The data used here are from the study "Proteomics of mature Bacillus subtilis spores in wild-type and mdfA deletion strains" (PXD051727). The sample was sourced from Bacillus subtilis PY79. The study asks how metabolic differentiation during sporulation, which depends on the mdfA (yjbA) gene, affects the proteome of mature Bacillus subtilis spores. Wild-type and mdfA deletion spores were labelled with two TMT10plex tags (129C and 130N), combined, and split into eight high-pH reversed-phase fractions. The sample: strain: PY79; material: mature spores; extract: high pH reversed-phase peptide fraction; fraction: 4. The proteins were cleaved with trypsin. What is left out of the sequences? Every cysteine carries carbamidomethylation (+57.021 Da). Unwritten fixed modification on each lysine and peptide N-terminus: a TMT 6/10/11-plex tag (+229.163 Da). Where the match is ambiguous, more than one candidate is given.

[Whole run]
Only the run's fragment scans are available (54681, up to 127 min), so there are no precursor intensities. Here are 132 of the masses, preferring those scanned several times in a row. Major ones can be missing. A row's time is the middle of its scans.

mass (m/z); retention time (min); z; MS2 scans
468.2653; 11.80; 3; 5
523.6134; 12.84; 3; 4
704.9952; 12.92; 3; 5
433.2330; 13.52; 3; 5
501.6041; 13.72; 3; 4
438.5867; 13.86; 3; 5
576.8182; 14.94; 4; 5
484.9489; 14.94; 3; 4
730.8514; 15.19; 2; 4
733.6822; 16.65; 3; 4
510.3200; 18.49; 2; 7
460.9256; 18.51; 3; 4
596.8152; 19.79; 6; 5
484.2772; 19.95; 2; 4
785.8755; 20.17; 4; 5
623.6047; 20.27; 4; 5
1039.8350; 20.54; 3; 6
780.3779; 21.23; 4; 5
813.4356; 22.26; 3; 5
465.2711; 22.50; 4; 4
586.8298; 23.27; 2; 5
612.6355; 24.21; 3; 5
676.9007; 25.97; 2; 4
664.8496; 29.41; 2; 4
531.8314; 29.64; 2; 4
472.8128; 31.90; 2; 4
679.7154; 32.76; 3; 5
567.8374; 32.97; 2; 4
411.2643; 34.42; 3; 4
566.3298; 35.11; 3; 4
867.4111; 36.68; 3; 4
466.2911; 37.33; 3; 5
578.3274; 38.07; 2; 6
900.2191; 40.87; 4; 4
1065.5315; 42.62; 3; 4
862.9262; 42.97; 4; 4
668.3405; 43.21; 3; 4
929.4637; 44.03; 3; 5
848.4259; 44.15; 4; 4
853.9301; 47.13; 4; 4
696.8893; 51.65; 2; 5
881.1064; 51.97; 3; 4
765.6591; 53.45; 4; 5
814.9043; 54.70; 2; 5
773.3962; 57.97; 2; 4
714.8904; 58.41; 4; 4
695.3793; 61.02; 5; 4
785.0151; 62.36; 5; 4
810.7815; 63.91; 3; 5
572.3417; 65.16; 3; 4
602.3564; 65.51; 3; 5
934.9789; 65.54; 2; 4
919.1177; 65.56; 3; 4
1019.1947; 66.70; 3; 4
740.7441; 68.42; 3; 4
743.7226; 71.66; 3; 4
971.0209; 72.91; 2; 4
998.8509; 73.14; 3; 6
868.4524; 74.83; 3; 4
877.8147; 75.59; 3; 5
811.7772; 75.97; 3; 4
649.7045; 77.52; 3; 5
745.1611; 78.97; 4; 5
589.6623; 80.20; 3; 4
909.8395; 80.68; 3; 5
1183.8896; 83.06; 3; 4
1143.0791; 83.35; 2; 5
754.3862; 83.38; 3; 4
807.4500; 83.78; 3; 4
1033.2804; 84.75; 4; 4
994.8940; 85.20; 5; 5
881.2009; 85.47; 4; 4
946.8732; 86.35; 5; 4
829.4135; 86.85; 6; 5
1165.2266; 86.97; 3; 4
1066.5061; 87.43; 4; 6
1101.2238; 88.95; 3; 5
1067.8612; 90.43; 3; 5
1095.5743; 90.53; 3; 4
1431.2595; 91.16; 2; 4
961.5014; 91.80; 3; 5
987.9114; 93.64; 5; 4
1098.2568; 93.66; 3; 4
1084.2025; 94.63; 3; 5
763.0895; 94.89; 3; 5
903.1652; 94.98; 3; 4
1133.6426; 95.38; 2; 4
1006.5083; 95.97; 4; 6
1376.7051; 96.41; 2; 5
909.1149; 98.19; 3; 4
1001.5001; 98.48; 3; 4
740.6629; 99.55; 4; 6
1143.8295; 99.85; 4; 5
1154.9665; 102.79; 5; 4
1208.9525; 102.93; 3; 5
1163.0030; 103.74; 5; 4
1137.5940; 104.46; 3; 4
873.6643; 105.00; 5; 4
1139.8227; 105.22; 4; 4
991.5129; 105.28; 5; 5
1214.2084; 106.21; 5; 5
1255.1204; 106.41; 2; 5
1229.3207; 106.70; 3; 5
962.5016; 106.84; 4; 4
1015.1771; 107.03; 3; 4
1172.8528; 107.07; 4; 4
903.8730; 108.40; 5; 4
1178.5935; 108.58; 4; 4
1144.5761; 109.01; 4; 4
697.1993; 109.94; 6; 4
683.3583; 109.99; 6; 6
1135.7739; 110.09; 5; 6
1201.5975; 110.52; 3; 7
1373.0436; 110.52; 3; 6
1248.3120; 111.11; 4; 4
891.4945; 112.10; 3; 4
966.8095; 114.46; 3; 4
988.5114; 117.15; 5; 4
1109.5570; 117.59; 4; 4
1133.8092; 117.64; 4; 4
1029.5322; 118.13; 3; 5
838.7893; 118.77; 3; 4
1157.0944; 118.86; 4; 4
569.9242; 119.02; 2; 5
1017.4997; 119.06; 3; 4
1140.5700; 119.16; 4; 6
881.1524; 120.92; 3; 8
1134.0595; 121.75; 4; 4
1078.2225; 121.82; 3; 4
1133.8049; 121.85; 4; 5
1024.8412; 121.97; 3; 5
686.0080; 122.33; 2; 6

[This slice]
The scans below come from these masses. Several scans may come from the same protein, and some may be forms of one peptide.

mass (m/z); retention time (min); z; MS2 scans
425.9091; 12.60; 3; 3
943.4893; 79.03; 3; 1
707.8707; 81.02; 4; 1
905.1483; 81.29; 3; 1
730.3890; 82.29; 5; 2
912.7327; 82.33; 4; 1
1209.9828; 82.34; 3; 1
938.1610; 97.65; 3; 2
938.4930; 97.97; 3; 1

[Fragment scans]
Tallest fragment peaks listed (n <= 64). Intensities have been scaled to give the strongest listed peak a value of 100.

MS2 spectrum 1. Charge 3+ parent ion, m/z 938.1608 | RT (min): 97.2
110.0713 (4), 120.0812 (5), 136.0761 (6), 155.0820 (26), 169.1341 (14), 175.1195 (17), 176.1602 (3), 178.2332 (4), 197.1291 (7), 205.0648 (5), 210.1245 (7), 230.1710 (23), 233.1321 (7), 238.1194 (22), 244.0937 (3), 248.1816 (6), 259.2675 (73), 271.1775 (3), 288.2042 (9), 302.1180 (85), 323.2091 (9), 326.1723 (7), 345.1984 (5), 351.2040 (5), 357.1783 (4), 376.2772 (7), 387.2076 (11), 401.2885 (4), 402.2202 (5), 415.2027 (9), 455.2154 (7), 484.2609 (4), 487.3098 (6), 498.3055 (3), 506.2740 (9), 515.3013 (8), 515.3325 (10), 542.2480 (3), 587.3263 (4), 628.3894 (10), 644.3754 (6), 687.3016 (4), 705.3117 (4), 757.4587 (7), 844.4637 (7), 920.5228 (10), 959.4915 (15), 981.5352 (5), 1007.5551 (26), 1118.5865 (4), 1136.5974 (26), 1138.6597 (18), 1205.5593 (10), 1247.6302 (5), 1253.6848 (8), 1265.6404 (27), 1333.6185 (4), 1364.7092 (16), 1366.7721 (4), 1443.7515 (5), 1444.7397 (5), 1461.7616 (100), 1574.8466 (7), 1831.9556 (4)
Candidates:
#1 N(+0.98)GLLTDDMDQLLDFQKPYAR - confident
From: NAD-dependent malic enzyme 3 (malS, O34389)
Marked peaks:
110.0713 4 none
120.0812 5 immonium F
136.0761 6 immonium Y
155.0820 26 none
169.1341 14 none
175.1195 17 y1
176.1602 3 none
178.2332 4 none
197.1291 7 none
205.0648 5 none
210.1245 7 none
230.1710 23 intact tag
233.1321 7 none
238.1194 22 none
244.0937 3 none
248.1816 6 none
259.2675 73 none
271.1775 3 none
288.2042 9 none
302.1180 85 none
323.2091 9 none
326.1723 7 none
345.1984 5 b1
351.2040 5 none
357.1783 4 none
376.2772 7 none
387.2076 11 none
401.2885 4 none
402.2202 5 b2
415.2027 9 none
455.2154 7 none
484.2609 4 none
487.3098 6 a3
498.3055 3 none
506.2740 9 y4
515.3013 8 b3
515.3325 10 none
542.2480 3 none
587.3263 4 none
628.3894 10 b4
644.3754 6 none
687.3016 4 none
705.3117 4 none
757.4587 7 none
844.4637 7 b6
920.5228 10 none
959.4915 15 b7
981.5352 5 none
1007.5551 26 none
1118.5865 4 none
1136.5974 26 none
1138.6597 18 y7
1205.5593 10 b9
1247.6302 5 none
1253.6848 8 y8
1265.6404 27 none
1333.6185 4 b10
1364.7092 16 none
1366.7721 4 y9
1443.7515 5 none
1444.7397 5 none
1461.7616 100 none
1574.8466 7 none
1831.9556 4 none

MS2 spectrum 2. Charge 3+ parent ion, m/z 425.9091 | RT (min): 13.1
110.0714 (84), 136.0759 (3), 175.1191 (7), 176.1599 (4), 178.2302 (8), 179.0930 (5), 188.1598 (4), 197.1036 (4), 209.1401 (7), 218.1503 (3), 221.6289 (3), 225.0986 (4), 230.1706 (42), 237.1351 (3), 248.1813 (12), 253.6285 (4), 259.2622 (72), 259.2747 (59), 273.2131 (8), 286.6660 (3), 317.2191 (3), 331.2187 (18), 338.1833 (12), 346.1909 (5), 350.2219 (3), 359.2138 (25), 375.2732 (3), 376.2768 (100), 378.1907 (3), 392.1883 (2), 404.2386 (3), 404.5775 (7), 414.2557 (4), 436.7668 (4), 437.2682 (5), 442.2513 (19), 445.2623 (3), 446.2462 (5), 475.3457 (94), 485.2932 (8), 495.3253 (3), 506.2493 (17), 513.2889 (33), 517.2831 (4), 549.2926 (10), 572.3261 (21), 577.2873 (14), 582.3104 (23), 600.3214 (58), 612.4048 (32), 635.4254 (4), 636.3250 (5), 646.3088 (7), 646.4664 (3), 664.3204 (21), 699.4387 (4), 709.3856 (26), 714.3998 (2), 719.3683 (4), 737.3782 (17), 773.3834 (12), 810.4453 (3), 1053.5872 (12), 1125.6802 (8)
Candidates:
#1 EM(+15.99)ASHVK - confident
From: NAD-dependent malic enzyme 3 (malS, O34389)
Marked peaks:
110.0714 84 immonium H
136.0759 3 none
175.1191 7 none
176.1599 4 none
178.2302 8 none
179.0930 5 none
188.1598 4 none
197.1036 4 int SH-28
209.1401 7 int HV-28
218.1503 3 none
221.6289 3 none
225.0986 4 int SH
230.1706 42 intact tag
237.1351 3 int HV
248.1813 12 none
253.6285 4 none
259.2622 72 none
259.2747 59 none
273.2131 8 none
286.6660 3 none
317.2191 3 none
331.2187 18 a1
338.1833 12 none
346.1909 5 none
350.2219 3 y4^2
359.2138 25 b1
375.2732 3 none
376.2768 100 y1
378.1907 3 none
392.1883 2 b5-18^2
404.2386 3 none
404.5775 7 parent-64^3
414.2557 4 none
436.7668 4 none
437.2682 5 none
442.2513 19 b2-64
445.2623 3 none
446.2462 5 none
475.3457 94 y2
485.2932 8 none
495.3253 3 none
506.2493 17 b2
513.2889 33 b3-64
517.2831 4 none
549.2926 10 a3
572.3261 21 none
577.2873 14 b3
582.3104 23 none
600.3214 58 b4-64
612.4048 32 y3
635.4254 4 none
636.3250 5 a4
646.3088 7 b4-18
646.4664 3 none
664.3204 21 b4
699.4387 4 y4
709.3856 26 none
714.3998 2 none
719.3683 4 none
737.3782 17 b5-64
773.3834 12 none
810.4453 3 none
1053.5872 12 none
1125.6802 8 none

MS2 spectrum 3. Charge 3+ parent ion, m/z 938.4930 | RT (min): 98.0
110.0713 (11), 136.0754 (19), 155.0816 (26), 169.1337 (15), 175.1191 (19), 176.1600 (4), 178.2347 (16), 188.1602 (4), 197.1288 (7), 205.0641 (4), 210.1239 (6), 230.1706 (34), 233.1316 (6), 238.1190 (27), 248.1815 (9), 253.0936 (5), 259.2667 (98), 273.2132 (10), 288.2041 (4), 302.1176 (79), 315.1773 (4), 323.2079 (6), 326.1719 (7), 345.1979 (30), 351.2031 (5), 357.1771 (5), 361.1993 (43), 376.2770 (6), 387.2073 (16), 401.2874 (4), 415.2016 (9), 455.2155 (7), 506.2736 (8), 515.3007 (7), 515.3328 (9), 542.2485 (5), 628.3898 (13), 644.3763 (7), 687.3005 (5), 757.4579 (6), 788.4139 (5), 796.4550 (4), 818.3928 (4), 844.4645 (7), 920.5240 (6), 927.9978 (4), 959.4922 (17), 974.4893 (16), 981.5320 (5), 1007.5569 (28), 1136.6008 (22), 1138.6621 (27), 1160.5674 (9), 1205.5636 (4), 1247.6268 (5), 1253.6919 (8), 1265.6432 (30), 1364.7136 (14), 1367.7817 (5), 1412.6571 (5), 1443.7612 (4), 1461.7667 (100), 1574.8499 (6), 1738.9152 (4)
Candidates:
#1 N(+0.98)GLLTDDMDQLLDFQKPYAR selected as M+1 - fairly confident
From: NAD-dependent malic enzyme 3 (malS, O34389)
Marked peaks:
110.0713 11 none
136.0754 19 immonium Y
155.0816 26 none
169.1337 15 none
175.1191 19 y1
176.1600 4 none
178.2347 16 none
188.1602 4 none
197.1288 7 none
205.0641 4 none
210.1239 6 none
230.1706 34 intact tag
233.1316 6 none
238.1190 27 none
248.1815 9 none
253.0936 5 none
259.2667 98 none
273.2132 10 none
288.2041 4 none
302.1176 79 none
315.1773 4 none
323.2079 6 none
326.1719 7 none
345.1979 30 b1
351.2031 5 none
357.1771 5 none
361.1993 43 none
376.2770 6 none
387.2073 16 none
401.2874 4 none
415.2016 9 none
455.2155 7 none
506.2736 8 y4
515.3007 7 b3
515.3328 9 none
542.2485 5 none
628.3898 13 b4
644.3763 7 none
687.3005 5 none
757.4579 6 none
788.4139 5 none
796.4550 4 none
818.3928 4 none
844.4645 7 b6
920.5240 6 none
927.9978 4 none
959.4922 17 b7
974.4893 16 none
981.5320 5 none
1007.5569 28 none
1136.6008 22 none
1138.6621 27 y7
1160.5674 9 none
1205.5636 4 b9
1247.6268 5 none
1253.6919 8 y8
1265.6432 30 none
1364.7136 14 none
1367.7817 5 none
1412.6571 5 none
1443.7612 4 none
1461.7667 100 none
1574.8499 6 none
1738.9152 4 none

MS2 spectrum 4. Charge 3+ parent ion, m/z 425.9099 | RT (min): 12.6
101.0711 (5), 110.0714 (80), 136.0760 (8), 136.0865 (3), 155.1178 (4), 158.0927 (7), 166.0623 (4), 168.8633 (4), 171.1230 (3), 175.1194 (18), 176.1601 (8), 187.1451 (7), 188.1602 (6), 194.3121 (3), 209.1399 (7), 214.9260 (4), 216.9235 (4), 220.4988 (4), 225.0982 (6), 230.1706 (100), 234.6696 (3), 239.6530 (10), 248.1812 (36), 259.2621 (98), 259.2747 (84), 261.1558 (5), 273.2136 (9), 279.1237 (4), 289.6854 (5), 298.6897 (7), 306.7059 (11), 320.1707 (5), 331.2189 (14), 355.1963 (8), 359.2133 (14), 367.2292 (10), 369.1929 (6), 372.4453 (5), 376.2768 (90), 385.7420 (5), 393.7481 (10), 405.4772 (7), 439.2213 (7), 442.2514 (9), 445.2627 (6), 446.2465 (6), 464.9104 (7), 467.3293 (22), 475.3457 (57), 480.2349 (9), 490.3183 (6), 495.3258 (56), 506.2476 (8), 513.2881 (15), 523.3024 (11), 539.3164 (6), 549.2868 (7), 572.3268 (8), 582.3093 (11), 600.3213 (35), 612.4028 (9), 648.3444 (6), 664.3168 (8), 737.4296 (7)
The same precursor as scan 2 and at about the same time. Recurring here: scan 2's b1, b2, b4, y1, y2 and y3.
Candidates:
#1 EM(+15.99)ASHVK - confident
From: NAD-dependent malic enzyme 3 (malS, O34389)
Marked peaks:
101.0711 5 none
110.0714 80 immonium H
136.0760 8 none
136.0865 3 none
155.1178 4 none
158.0927 7 none
166.0623 4 none
168.8633 4 none
171.1230 3 none
175.1194 18 none
176.1601 8 none
187.1451 7 none
188.1602 6 none
194.3121 3 none
209.1399 7 none
214.9260 4 none
216.9235 4 none
220.4988 4 none
225.0982 6 none
230.1706 100 intact tag
234.6696 3 none
239.6530 10 none
248.1812 36 none
259.2621 98 none
259.2747 84 none
261.1558 5 none
273.2136 9 none
279.1237 4 none
289.6854 5 none
298.6897 7 none
306.7059 11 y3^2
320.1707 5 none
331.2189 14 a1
355.1963 8 none
359.2133 14 b1
367.2292 10 none
369.1929 6 none
372.4453 5 none
376.2768 90 y1
385.7420 5 y5^2
393.7481 10 none
405.4772 7 none
439.2213 7 none
442.2514 9 b2-64
445.2627 6 none
446.2465 6 none
464.9104 7 none
467.3293 22 none
475.3457 57 y2
480.2349 9 none
490.3183 6 none
495.3258 56 none
506.2476 8 b2
513.2881 15 b3-64
523.3024 11 none
539.3164 6 none
549.2868 7 a3
572.3268 8 none
582.3093 11 none
600.3213 35 b4-64
612.4028 9 y3
648.3444 6 none
664.3168 8 b4
737.4296 7 none

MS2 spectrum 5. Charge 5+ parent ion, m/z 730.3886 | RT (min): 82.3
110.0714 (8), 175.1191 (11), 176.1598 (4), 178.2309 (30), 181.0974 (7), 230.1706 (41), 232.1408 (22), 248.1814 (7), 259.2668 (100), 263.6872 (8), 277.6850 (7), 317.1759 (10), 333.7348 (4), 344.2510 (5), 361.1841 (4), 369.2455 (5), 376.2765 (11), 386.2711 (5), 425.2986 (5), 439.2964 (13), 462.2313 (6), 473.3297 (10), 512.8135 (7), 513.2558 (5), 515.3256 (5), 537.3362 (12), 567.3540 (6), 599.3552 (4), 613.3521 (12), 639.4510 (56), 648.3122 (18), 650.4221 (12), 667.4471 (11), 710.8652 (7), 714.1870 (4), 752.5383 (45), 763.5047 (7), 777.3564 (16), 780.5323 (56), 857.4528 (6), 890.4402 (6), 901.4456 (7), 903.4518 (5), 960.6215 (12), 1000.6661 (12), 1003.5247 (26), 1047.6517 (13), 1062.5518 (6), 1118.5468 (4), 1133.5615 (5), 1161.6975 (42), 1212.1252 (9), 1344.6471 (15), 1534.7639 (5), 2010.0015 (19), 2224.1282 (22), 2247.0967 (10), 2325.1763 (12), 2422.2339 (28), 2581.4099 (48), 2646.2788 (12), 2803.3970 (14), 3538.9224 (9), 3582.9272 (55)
Candidates:
#1 RPAILPM(+15.99)SNPTTLSEAKPEDLIEWTEGR with a sodium ion in place of a proton (+21.982 Da); the site is not settled - fairly confident
From: NAD-dependent malic enzyme 3 (malS, O34389)
Marked peaks:
110.0714 8 none
175.1191 11 y1
176.1598 4 none
178.2309 30 none
181.0974 7 y3^2
230.1706 41 intact tag
232.1408 22 y2
248.1814 7 none
259.2668 100 none
263.6872 8 none
277.6850 7 b3^2
317.1759 10 none
333.7348 4 none
344.2510 5 none
361.1841 4 y3
369.2455 5 none
376.2765 11 none
386.2711 5 b1
425.2986 5 none
439.2964 13 b6^2
462.2313 6 y4
473.3297 10 none
512.8135 7 b7^2
513.2558 5 none
515.3256 5 none
537.3362 12 b3-17
567.3540 6 none
599.3552 4 none
613.3521 12 b9^2
639.4510 56 a4
648.3122 18 y5
650.4221 12 b4-17
667.4471 11 b4
710.8652 7 none
714.1870 4 none
752.5383 45 a5
763.5047 7 b5-17
777.3564 16 y6
780.5323 56 b5
857.4528 6 none
890.4402 6 y7
901.4456 7 none
903.4518 5 none
960.6215 12 b7-64
1000.6661 12 none
1003.5247 26 y8
1047.6517 13 b8-64
1062.5518 6 y16^2
1118.5468 4 y9
1133.5615 5 none
1161.6975 42 b9-64
1212.1252 9 y19^2
1344.6471 15 none
1534.7639 5 none
2010.0015 19 none
2224.1282 22 none
2247.0967 10 none
2325.1763 12 none
2422.2339 28 none
2581.4099 48 b20-64
2646.2788 12 none
2803.3970 14 none
3538.9224 9 none
3582.9272 55 none

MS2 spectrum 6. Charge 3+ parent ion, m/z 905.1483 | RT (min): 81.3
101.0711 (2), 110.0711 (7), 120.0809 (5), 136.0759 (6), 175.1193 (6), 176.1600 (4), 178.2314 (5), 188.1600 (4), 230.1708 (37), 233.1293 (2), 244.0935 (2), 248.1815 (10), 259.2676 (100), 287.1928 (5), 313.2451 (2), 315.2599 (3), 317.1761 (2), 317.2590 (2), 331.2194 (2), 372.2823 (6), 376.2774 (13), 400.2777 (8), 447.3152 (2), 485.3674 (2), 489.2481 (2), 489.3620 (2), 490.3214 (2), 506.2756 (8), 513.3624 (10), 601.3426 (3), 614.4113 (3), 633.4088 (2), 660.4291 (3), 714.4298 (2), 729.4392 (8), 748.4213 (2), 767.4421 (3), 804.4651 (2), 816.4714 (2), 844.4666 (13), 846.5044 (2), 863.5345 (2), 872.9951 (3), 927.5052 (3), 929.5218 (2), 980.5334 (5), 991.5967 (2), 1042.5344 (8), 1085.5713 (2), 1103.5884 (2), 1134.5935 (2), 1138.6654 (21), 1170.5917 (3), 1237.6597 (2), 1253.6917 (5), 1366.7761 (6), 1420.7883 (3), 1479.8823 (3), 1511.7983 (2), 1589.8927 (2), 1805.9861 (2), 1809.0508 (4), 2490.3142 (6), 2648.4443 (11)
Compared with scan 1, the neutral mass is about 99.04 Da lighter. The peaks in common include that scan's y1, y4, y7, y8 and y9.
Candidates:
#1 GLLTDDM(+15.99)DQLLDFQKPYAR - confident
From: NAD-dependent malic enzyme 3 (malS, O34389)
Marked peaks:
101.0711 2 immonium Q
110.0711 7 none
120.0809 5 immonium F
136.0759 6 immonium Y
175.1193 6 y1
176.1600 4 none
178.2314 5 none
188.1600 4 none
230.1708 37 intact tag
233.1293 2 none
244.0935 2 none
248.1815 10 none
259.2676 100 none
287.1928 5 b1
313.2451 2 none
315.2599 3 none
317.1761 2 none
317.2590 2 none
331.2194 2 none
372.2823 6 a2
376.2774 13 none
400.2777 8 b2
447.3152 2 none
485.3674 2 a3
489.2481 2 y4-17
489.3620 2 none
490.3214 2 none
506.2756 8 y4
513.3624 10 b3
601.3426 3 none
614.4113 3 b4
633.4088 2 none
660.4291 3 none
714.4298 2 none
729.4392 8 b5
748.4213 2 int DFQK
767.4421 3 none
804.4651 2 y11^2
816.4714 2 a6
844.4666 13 b6
846.5044 2 y5-17
863.5345 2 y5
872.9951 3 none
927.5052 3 b7-64
929.5218 2 none
980.5334 5 none
991.5967 2 y6
1042.5344 8 b8-64
1085.5713 2 none
1103.5884 2 none
1134.5935 2 none
1138.6654 21 y7
1170.5917 3 b9-64
1237.6597 2 none
1253.6917 5 y8
1366.7761 6 y9
1420.7883 3 none
1479.8823 3 none
1511.7983 2 b12-64
1589.8927 2 none
1805.9861 2 y13-64
1809.0508 4 none
2490.3142 6 none
2648.4443 11 none

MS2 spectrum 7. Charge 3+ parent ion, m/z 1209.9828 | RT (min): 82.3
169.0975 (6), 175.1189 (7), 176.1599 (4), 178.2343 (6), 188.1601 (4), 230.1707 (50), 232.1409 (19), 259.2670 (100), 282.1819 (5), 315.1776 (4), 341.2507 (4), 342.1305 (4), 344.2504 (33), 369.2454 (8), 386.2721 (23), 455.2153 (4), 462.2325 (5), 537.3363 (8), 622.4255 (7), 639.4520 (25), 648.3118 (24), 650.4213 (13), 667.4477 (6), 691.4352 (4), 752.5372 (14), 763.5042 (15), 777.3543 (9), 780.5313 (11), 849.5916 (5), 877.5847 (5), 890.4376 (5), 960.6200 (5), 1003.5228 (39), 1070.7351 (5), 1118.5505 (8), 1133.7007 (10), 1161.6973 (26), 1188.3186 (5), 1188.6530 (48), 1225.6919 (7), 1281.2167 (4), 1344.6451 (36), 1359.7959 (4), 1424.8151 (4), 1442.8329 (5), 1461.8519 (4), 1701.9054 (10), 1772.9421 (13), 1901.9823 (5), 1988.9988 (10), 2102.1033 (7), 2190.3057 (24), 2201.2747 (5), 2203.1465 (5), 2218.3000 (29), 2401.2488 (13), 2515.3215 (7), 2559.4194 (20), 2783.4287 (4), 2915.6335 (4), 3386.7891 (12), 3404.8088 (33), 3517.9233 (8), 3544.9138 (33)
Candidates:
#1 RPAILPM(+15.99)SNPTTLSEAKPEDLIEWTEGR selected as M+2 - confident
From: NAD-dependent malic enzyme 3 (malS, O34389)
Marked peaks:
169.0975 6 none
175.1189 7 y1
176.1599 4 none
178.2343 6 none
188.1601 4 none
230.1707 50 intact tag
232.1409 19 y2
259.2670 100 none
282.1819 5 int PAI
315.1776 4 none
341.2507 4 none
342.1305 4 int PED
344.2504 33 none
369.2454 8 none
386.2721 23 b1
455.2153 4 int PEDL
462.2325 5 y4
537.3363 8 b3-17
622.4255 7 none
639.4520 25 a4
648.3118 24 y5
650.4213 13 b4-17
667.4477 6 b4
691.4352 4 none
752.5372 14 a5
763.5042 15 b5-17
777.3543 9 y6
780.5313 11 b5
849.5916 5 a6
877.5847 5 b6
890.4376 5 y7
960.6200 5 b7-64
1003.5228 39 y8
1070.7351 5 none
1118.5505 8 y9
1133.7007 10 none
1161.6973 26 b9-64
1188.3186 5 none
1188.6530 48 none
1225.6919 7 b9
1281.2167 4 none
1344.6451 36 y11
1359.7959 4 b11-64
1424.8151 4 none
1442.8329 5 none
1461.8519 4 none
1701.9054 10 y12
1772.9421 13 y13
1901.9823 5 y14
1988.9988 10 none
2102.1033 7 y16
2190.3057 24 none
2201.2747 5 none
2203.1465 5 y17
2218.3000 29 b17-64
2401.2488 13 y19
2515.3215 7 none
2559.4194 20 b20-64
2783.4287 4 none
2915.6335 4 none
3386.7891 12 none
3404.8088 33 none
3517.9233 8 none
3544.9138 33 none

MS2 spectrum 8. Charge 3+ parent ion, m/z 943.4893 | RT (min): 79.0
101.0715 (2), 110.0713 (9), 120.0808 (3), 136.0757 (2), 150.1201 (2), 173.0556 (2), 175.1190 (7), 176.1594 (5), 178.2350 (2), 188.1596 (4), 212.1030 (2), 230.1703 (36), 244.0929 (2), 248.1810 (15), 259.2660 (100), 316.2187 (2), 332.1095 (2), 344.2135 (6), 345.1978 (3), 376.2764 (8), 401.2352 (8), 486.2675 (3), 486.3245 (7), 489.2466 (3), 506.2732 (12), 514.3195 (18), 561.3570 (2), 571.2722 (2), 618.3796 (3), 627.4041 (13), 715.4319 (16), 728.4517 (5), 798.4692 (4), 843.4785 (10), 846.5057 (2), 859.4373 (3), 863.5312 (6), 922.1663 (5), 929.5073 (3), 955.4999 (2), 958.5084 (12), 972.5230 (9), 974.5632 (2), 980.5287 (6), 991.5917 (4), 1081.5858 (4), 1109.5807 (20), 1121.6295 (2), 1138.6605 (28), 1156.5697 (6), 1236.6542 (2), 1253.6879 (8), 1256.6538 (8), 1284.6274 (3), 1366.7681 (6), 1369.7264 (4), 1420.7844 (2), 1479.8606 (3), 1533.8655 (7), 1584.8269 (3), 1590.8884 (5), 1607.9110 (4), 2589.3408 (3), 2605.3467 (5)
Candidates:
#1 NGLLTDDM(+15.99)DQLLDFQKPYAR selected as M+1 - fairly confident
From: NAD-dependent malic enzyme 3 (malS, O34389)
Marked peaks:
101.0715 2 immonium Q
110.0713 9 none
120.0808 3 immonium F
136.0757 2 immonium Y
150.1201 2 none
173.0556 2 none
175.1190 7 y1
176.1594 5 none
178.2350 2 none
188.1596 4 none
212.1030 2 none
230.1703 36 intact tag
244.0929 2 none
248.1810 15 none
259.2660 100 none
316.2187 2 a1
332.1095 2 int TDD
344.2135 6 b1
345.1978 3 none
376.2764 8 none
401.2352 8 b2
486.2675 3 none
486.3245 7 a3
489.2466 3 y4-17
506.2732 12 y4
514.3195 18 b3
561.3570 2 none
571.2722 2 none
618.3796 3 int KPY
627.4041 13 b4
715.4319 16 none
728.4517 5 b5
798.4692 4 none
843.4785 10 b6
846.5057 2 y5-17
859.4373 3 none
863.5312 6 y5
922.1663 5 none
929.5073 3 none
955.4999 2 none
958.5084 12 b7
972.5230 9 none
974.5632 2 y6-17
980.5287 6 none
991.5917 4 y6
1081.5858 4 none
1109.5807 20 none
1121.6295 2 y7-17
1138.6605 28 y7
1156.5697 6 b9-64
1236.6542 2 y8-17
1253.6879 8 y8
1256.6538 8 none
1284.6274 3 b10-64
1366.7681 6 y9
1369.7264 4 none
1420.7844 2 none
1479.8606 3 y10
1533.8655 7 none
1584.8269 3 none
1590.8884 5 y11-17
1607.9110 4 y11
2589.3408 3 none
2605.3467 5 none

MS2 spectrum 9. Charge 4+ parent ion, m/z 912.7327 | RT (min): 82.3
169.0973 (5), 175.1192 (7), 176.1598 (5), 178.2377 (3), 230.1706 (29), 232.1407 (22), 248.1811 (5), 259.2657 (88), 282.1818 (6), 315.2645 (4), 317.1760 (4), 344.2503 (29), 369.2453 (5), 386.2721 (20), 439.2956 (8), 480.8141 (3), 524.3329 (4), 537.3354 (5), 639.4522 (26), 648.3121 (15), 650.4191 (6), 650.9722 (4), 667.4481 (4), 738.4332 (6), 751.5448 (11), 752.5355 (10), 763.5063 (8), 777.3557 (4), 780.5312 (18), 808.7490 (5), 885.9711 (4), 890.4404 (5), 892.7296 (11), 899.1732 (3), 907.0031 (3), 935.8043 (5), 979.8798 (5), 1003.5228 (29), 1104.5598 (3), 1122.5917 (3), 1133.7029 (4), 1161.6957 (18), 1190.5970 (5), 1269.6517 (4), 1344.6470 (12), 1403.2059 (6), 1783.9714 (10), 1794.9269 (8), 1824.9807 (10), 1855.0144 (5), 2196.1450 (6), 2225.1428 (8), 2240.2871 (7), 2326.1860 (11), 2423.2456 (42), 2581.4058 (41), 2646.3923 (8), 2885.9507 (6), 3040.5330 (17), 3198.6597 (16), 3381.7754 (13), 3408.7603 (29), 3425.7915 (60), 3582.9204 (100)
The same neutral mass as scan 5, in a different charge state and at about the same time. A modification may sit on another residue here, which would move the fragments between the two sites. Recurring here: scan 5's b5, b6^2, y1, y2, y5, y6, y7 and y8.
Candidates:
#1 RPAILPM(+15.99)SNPTTLSEAKPEDLIEWTEGR with a sodium ion in place of a proton (+21.982 Da); the site is not settled - fairly confident
From: NAD-dependent malic enzyme 3 (malS, O34389)
Marked peaks:
169.0973 5 none
175.1192 7 y1
176.1598 5 none
178.2377 3 none
230.1706 29 intact tag
232.1407 22 y2
248.1811 5 none
259.2657 88 none
282.1818 6 int PAI
315.2645 4 none
317.1760 4 none
344.2503 29 none
369.2453 5 none
386.2721 20 b1
439.2956 8 b6^2
480.8141 3 none
524.3329 4 none
537.3354 5 b3-17
639.4522 26 a4
648.3121 15 y5
650.4191 6 b4-17
650.9722 4 none
667.4481 4 b4
738.4332 6 none
751.5448 11 none
752.5355 10 a5
763.5063 8 b5-17
777.3557 4 y6
780.5312 18 b5
808.7490 5 none
885.9711 4 none
890.4404 5 y7
892.7296 11 none
899.1732 3 none
907.0031 3 none
935.8043 5 none
979.8798 5 none
1003.5228 29 y8
1104.5598 3 y17-17^2
1122.5917 3 none
1133.7029 4 none
1161.6957 18 b9-64
1190.5970 5 none
1269.6517 4 none
1344.6470 12 y11
1403.2059 6 none
1783.9714 10 none
1794.9269 8 none
1824.9807 10 none
1855.0144 5 none
2196.1450 6 none
2225.1428 8 y17
2240.2871 7 b17-64
2326.1860 11 y18
2423.2456 42 y19
2581.4058 41 b20-64
2646.3923 8 none
2885.9507 6 none
3040.5330 17 none
3198.6597 16 y27-64
3381.7754 13 none
3408.7603 29 none
3425.7915 60 none
3582.9204 100 none

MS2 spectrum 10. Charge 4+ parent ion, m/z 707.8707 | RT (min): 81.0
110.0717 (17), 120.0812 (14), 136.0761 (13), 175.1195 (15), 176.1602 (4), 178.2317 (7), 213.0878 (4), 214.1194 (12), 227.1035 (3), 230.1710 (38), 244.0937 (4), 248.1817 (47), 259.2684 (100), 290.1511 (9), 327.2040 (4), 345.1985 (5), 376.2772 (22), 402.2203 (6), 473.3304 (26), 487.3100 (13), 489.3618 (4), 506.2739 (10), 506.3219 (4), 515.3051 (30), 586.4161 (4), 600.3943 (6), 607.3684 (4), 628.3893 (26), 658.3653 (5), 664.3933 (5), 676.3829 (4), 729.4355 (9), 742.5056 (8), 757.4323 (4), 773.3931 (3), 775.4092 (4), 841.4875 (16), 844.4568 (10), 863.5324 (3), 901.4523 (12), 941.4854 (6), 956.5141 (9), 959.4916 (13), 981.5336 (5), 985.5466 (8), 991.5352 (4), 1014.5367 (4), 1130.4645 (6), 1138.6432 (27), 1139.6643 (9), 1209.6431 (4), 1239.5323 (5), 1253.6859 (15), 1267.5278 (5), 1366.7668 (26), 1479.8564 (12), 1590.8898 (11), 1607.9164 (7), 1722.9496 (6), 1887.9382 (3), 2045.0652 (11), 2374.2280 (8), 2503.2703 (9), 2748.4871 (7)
Compared with scan 1, this peptide measures about 15.99 Da heavier. The peaks in common include that scan's b3, b4, b6, b7, y1, y4, y8 and y9.
Candidates:
#1 N(+0.98)GLLTDDM(+15.99)DQLLDFQKPYAR - confident
From: NAD-dependent malic enzyme 3 (malS, O34389)
Marked peaks:
110.0717 17 none
120.0812 14 immonium F
136.0761 13 immonium Y
175.1195 15 y1
176.1602 4 none
178.2317 7 none
213.0878 4 none
214.1194 12 none
227.1035 3 none
230.1710 38 intact tag
244.0937 4 none
248.1817 47 none
259.2684 100 none
290.1511 9 none
327.2040 4 none
345.1985 5 b1
376.2772 22 none
402.2203 6 b2
473.3304 26 none
487.3100 13 a3
489.3618 4 none
506.2739 10 y4
506.3219 4 none
515.3051 30 b3
586.4161 4 none
600.3943 6 a4
607.3684 4 none
628.3893 26 b4
658.3653 5 none
664.3933 5 none
676.3829 4 none
729.4355 9 b5
742.5056 8 none
757.4323 4 none
773.3931 3 none
775.4092 4 none
841.4875 16 none
844.4568 10 b6
863.5324 3 y5
901.4523 12 none
941.4854 6 b7-18
956.5141 9 none
959.4916 13 b7
981.5336 5 none
985.5466 8 none
991.5352 4 none
1014.5367 4 none
1130.4645 6 none
1138.6432 27 none
1139.6643 9 none
1209.6431 4 none
1239.5323 5 none
1253.6859 15 y8
1267.5278 5 none
1366.7668 26 y9
1479.8564 12 y10
1590.8898 11 y11-17
1607.9164 7 y11
1722.9496 6 y12
1887.9382 3 none
2045.0652 11 none
2374.2280 8 none
2503.2703 9 none
2748.4871 7 none

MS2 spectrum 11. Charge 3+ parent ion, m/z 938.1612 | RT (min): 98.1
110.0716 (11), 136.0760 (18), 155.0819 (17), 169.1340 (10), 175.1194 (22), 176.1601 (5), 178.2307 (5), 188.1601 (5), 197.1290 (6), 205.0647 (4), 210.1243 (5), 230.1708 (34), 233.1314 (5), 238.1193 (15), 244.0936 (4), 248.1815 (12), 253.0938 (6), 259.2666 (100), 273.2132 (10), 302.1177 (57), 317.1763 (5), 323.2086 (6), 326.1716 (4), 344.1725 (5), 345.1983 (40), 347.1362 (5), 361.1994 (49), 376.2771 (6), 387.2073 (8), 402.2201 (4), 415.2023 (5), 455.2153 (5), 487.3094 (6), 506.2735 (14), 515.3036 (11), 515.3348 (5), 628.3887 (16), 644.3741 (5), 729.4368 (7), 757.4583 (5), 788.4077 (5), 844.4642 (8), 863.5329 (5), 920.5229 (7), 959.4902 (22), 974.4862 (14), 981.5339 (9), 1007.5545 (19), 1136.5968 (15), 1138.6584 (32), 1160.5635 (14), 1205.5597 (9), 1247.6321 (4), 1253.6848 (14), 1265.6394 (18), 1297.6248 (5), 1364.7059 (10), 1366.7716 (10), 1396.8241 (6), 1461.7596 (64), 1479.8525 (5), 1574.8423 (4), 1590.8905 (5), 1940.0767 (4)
The same precursor as scan 1. Shared peaks include scan 1's b6, b7, b9, y1, y4, y7, y8 and y9.
Candidates:
#1 N(+0.98)GLLTDDMDQLLDFQKPYAR - confident
From: NAD-dependent malic enzyme 3 (malS, O34389)
Marked peaks:
110.0716 11 none
136.0760 18 immonium Y
155.0819 17 none
169.1340 10 none
175.1194 22 y1
176.1601 5 none
178.2307 5 none
188.1601 5 none
197.1290 6 none
205.0647 4 none
210.1243 5 none
230.1708 34 intact tag
233.1314 5 none
238.1193 15 none
244.0936 4 none
248.1815 12 none
253.0938 6 none
259.2666 100 none
273.2132 10 none
302.1177 57 none
317.1763 5 none
323.2086 6 none
326.1716 4 none
344.1725 5 none
345.1983 40 b1
347.1362 5 none
361.1994 49 none
376.2771 6 none
387.2073 8 none
402.2201 4 b2
415.2023 5 none
455.2153 5 none
487.3094 6 a3
506.2735 14 y4
515.3036 11 b3
515.3348 5 none
628.3887 16 b4
644.3741 5 none
729.4368 7 b5
757.4583 5 none
788.4077 5 none
844.4642 8 b6
863.5329 5 y5
920.5229 7 none
959.4902 22 b7
974.4862 14 none
981.5339 9 none
1007.5545 19 none
1136.5968 15 none
1138.6584 32 y7
1160.5635 14 none
1205.5597 9 b9
1247.6321 4 none
1253.6848 14 y8
1265.6394 18 none
1297.6248 5 none
1364.7059 10 none
1366.7716 10 y9
1396.8241 6 none
1461.7596 64 none
1479.8525 5 y10
1574.8423 4 none
1590.8905 5 y11-17
1940.0767 4 none

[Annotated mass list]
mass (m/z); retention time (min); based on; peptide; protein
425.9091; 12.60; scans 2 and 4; EM(+15.99)ASHVK; malS
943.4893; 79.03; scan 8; NGLLTDDM(+15.99)DQLLDFQKPYAR selected as M+1; malS
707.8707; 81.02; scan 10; N(+0.98)GLLTDDM(+15.99)DQLLDFQKPYAR; malS
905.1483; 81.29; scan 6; GLLTDDM(+15.99)DQLLDFQKPYAR; malS
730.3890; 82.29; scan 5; RPAILPM(+15.99)SNPTTLSEAKPEDLIEWTEGR with a sodium ion in place of a proton (+21.982 Da); the site is not settled; malS
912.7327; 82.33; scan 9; RPAILPM(+15.99)SNPTTLSEAKPEDLIEWTEGR with a sodium ion in place of a proton (+21.982 Da) (unlocalised); malS
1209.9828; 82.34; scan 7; RPAILPM(+15.99)SNPTTLSEAKPEDLIEWTEGR selected as M+2; malS
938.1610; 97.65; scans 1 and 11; N(+0.98)GLLTDDMDQLLDFQKPYAR; malS
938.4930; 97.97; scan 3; N(+0.98)GLLTDDMDQLLDFQKPYAR selected as M+1; malS

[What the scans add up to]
- Scans 1, 2, 3, 4, 5, 6, 7, 8, 9, 10 and 11: 4 peptides of NAD-dependent malic enzyme 3 (malS, O34389). These scans cover residues 341-360 and 408-442 of its 566 residues.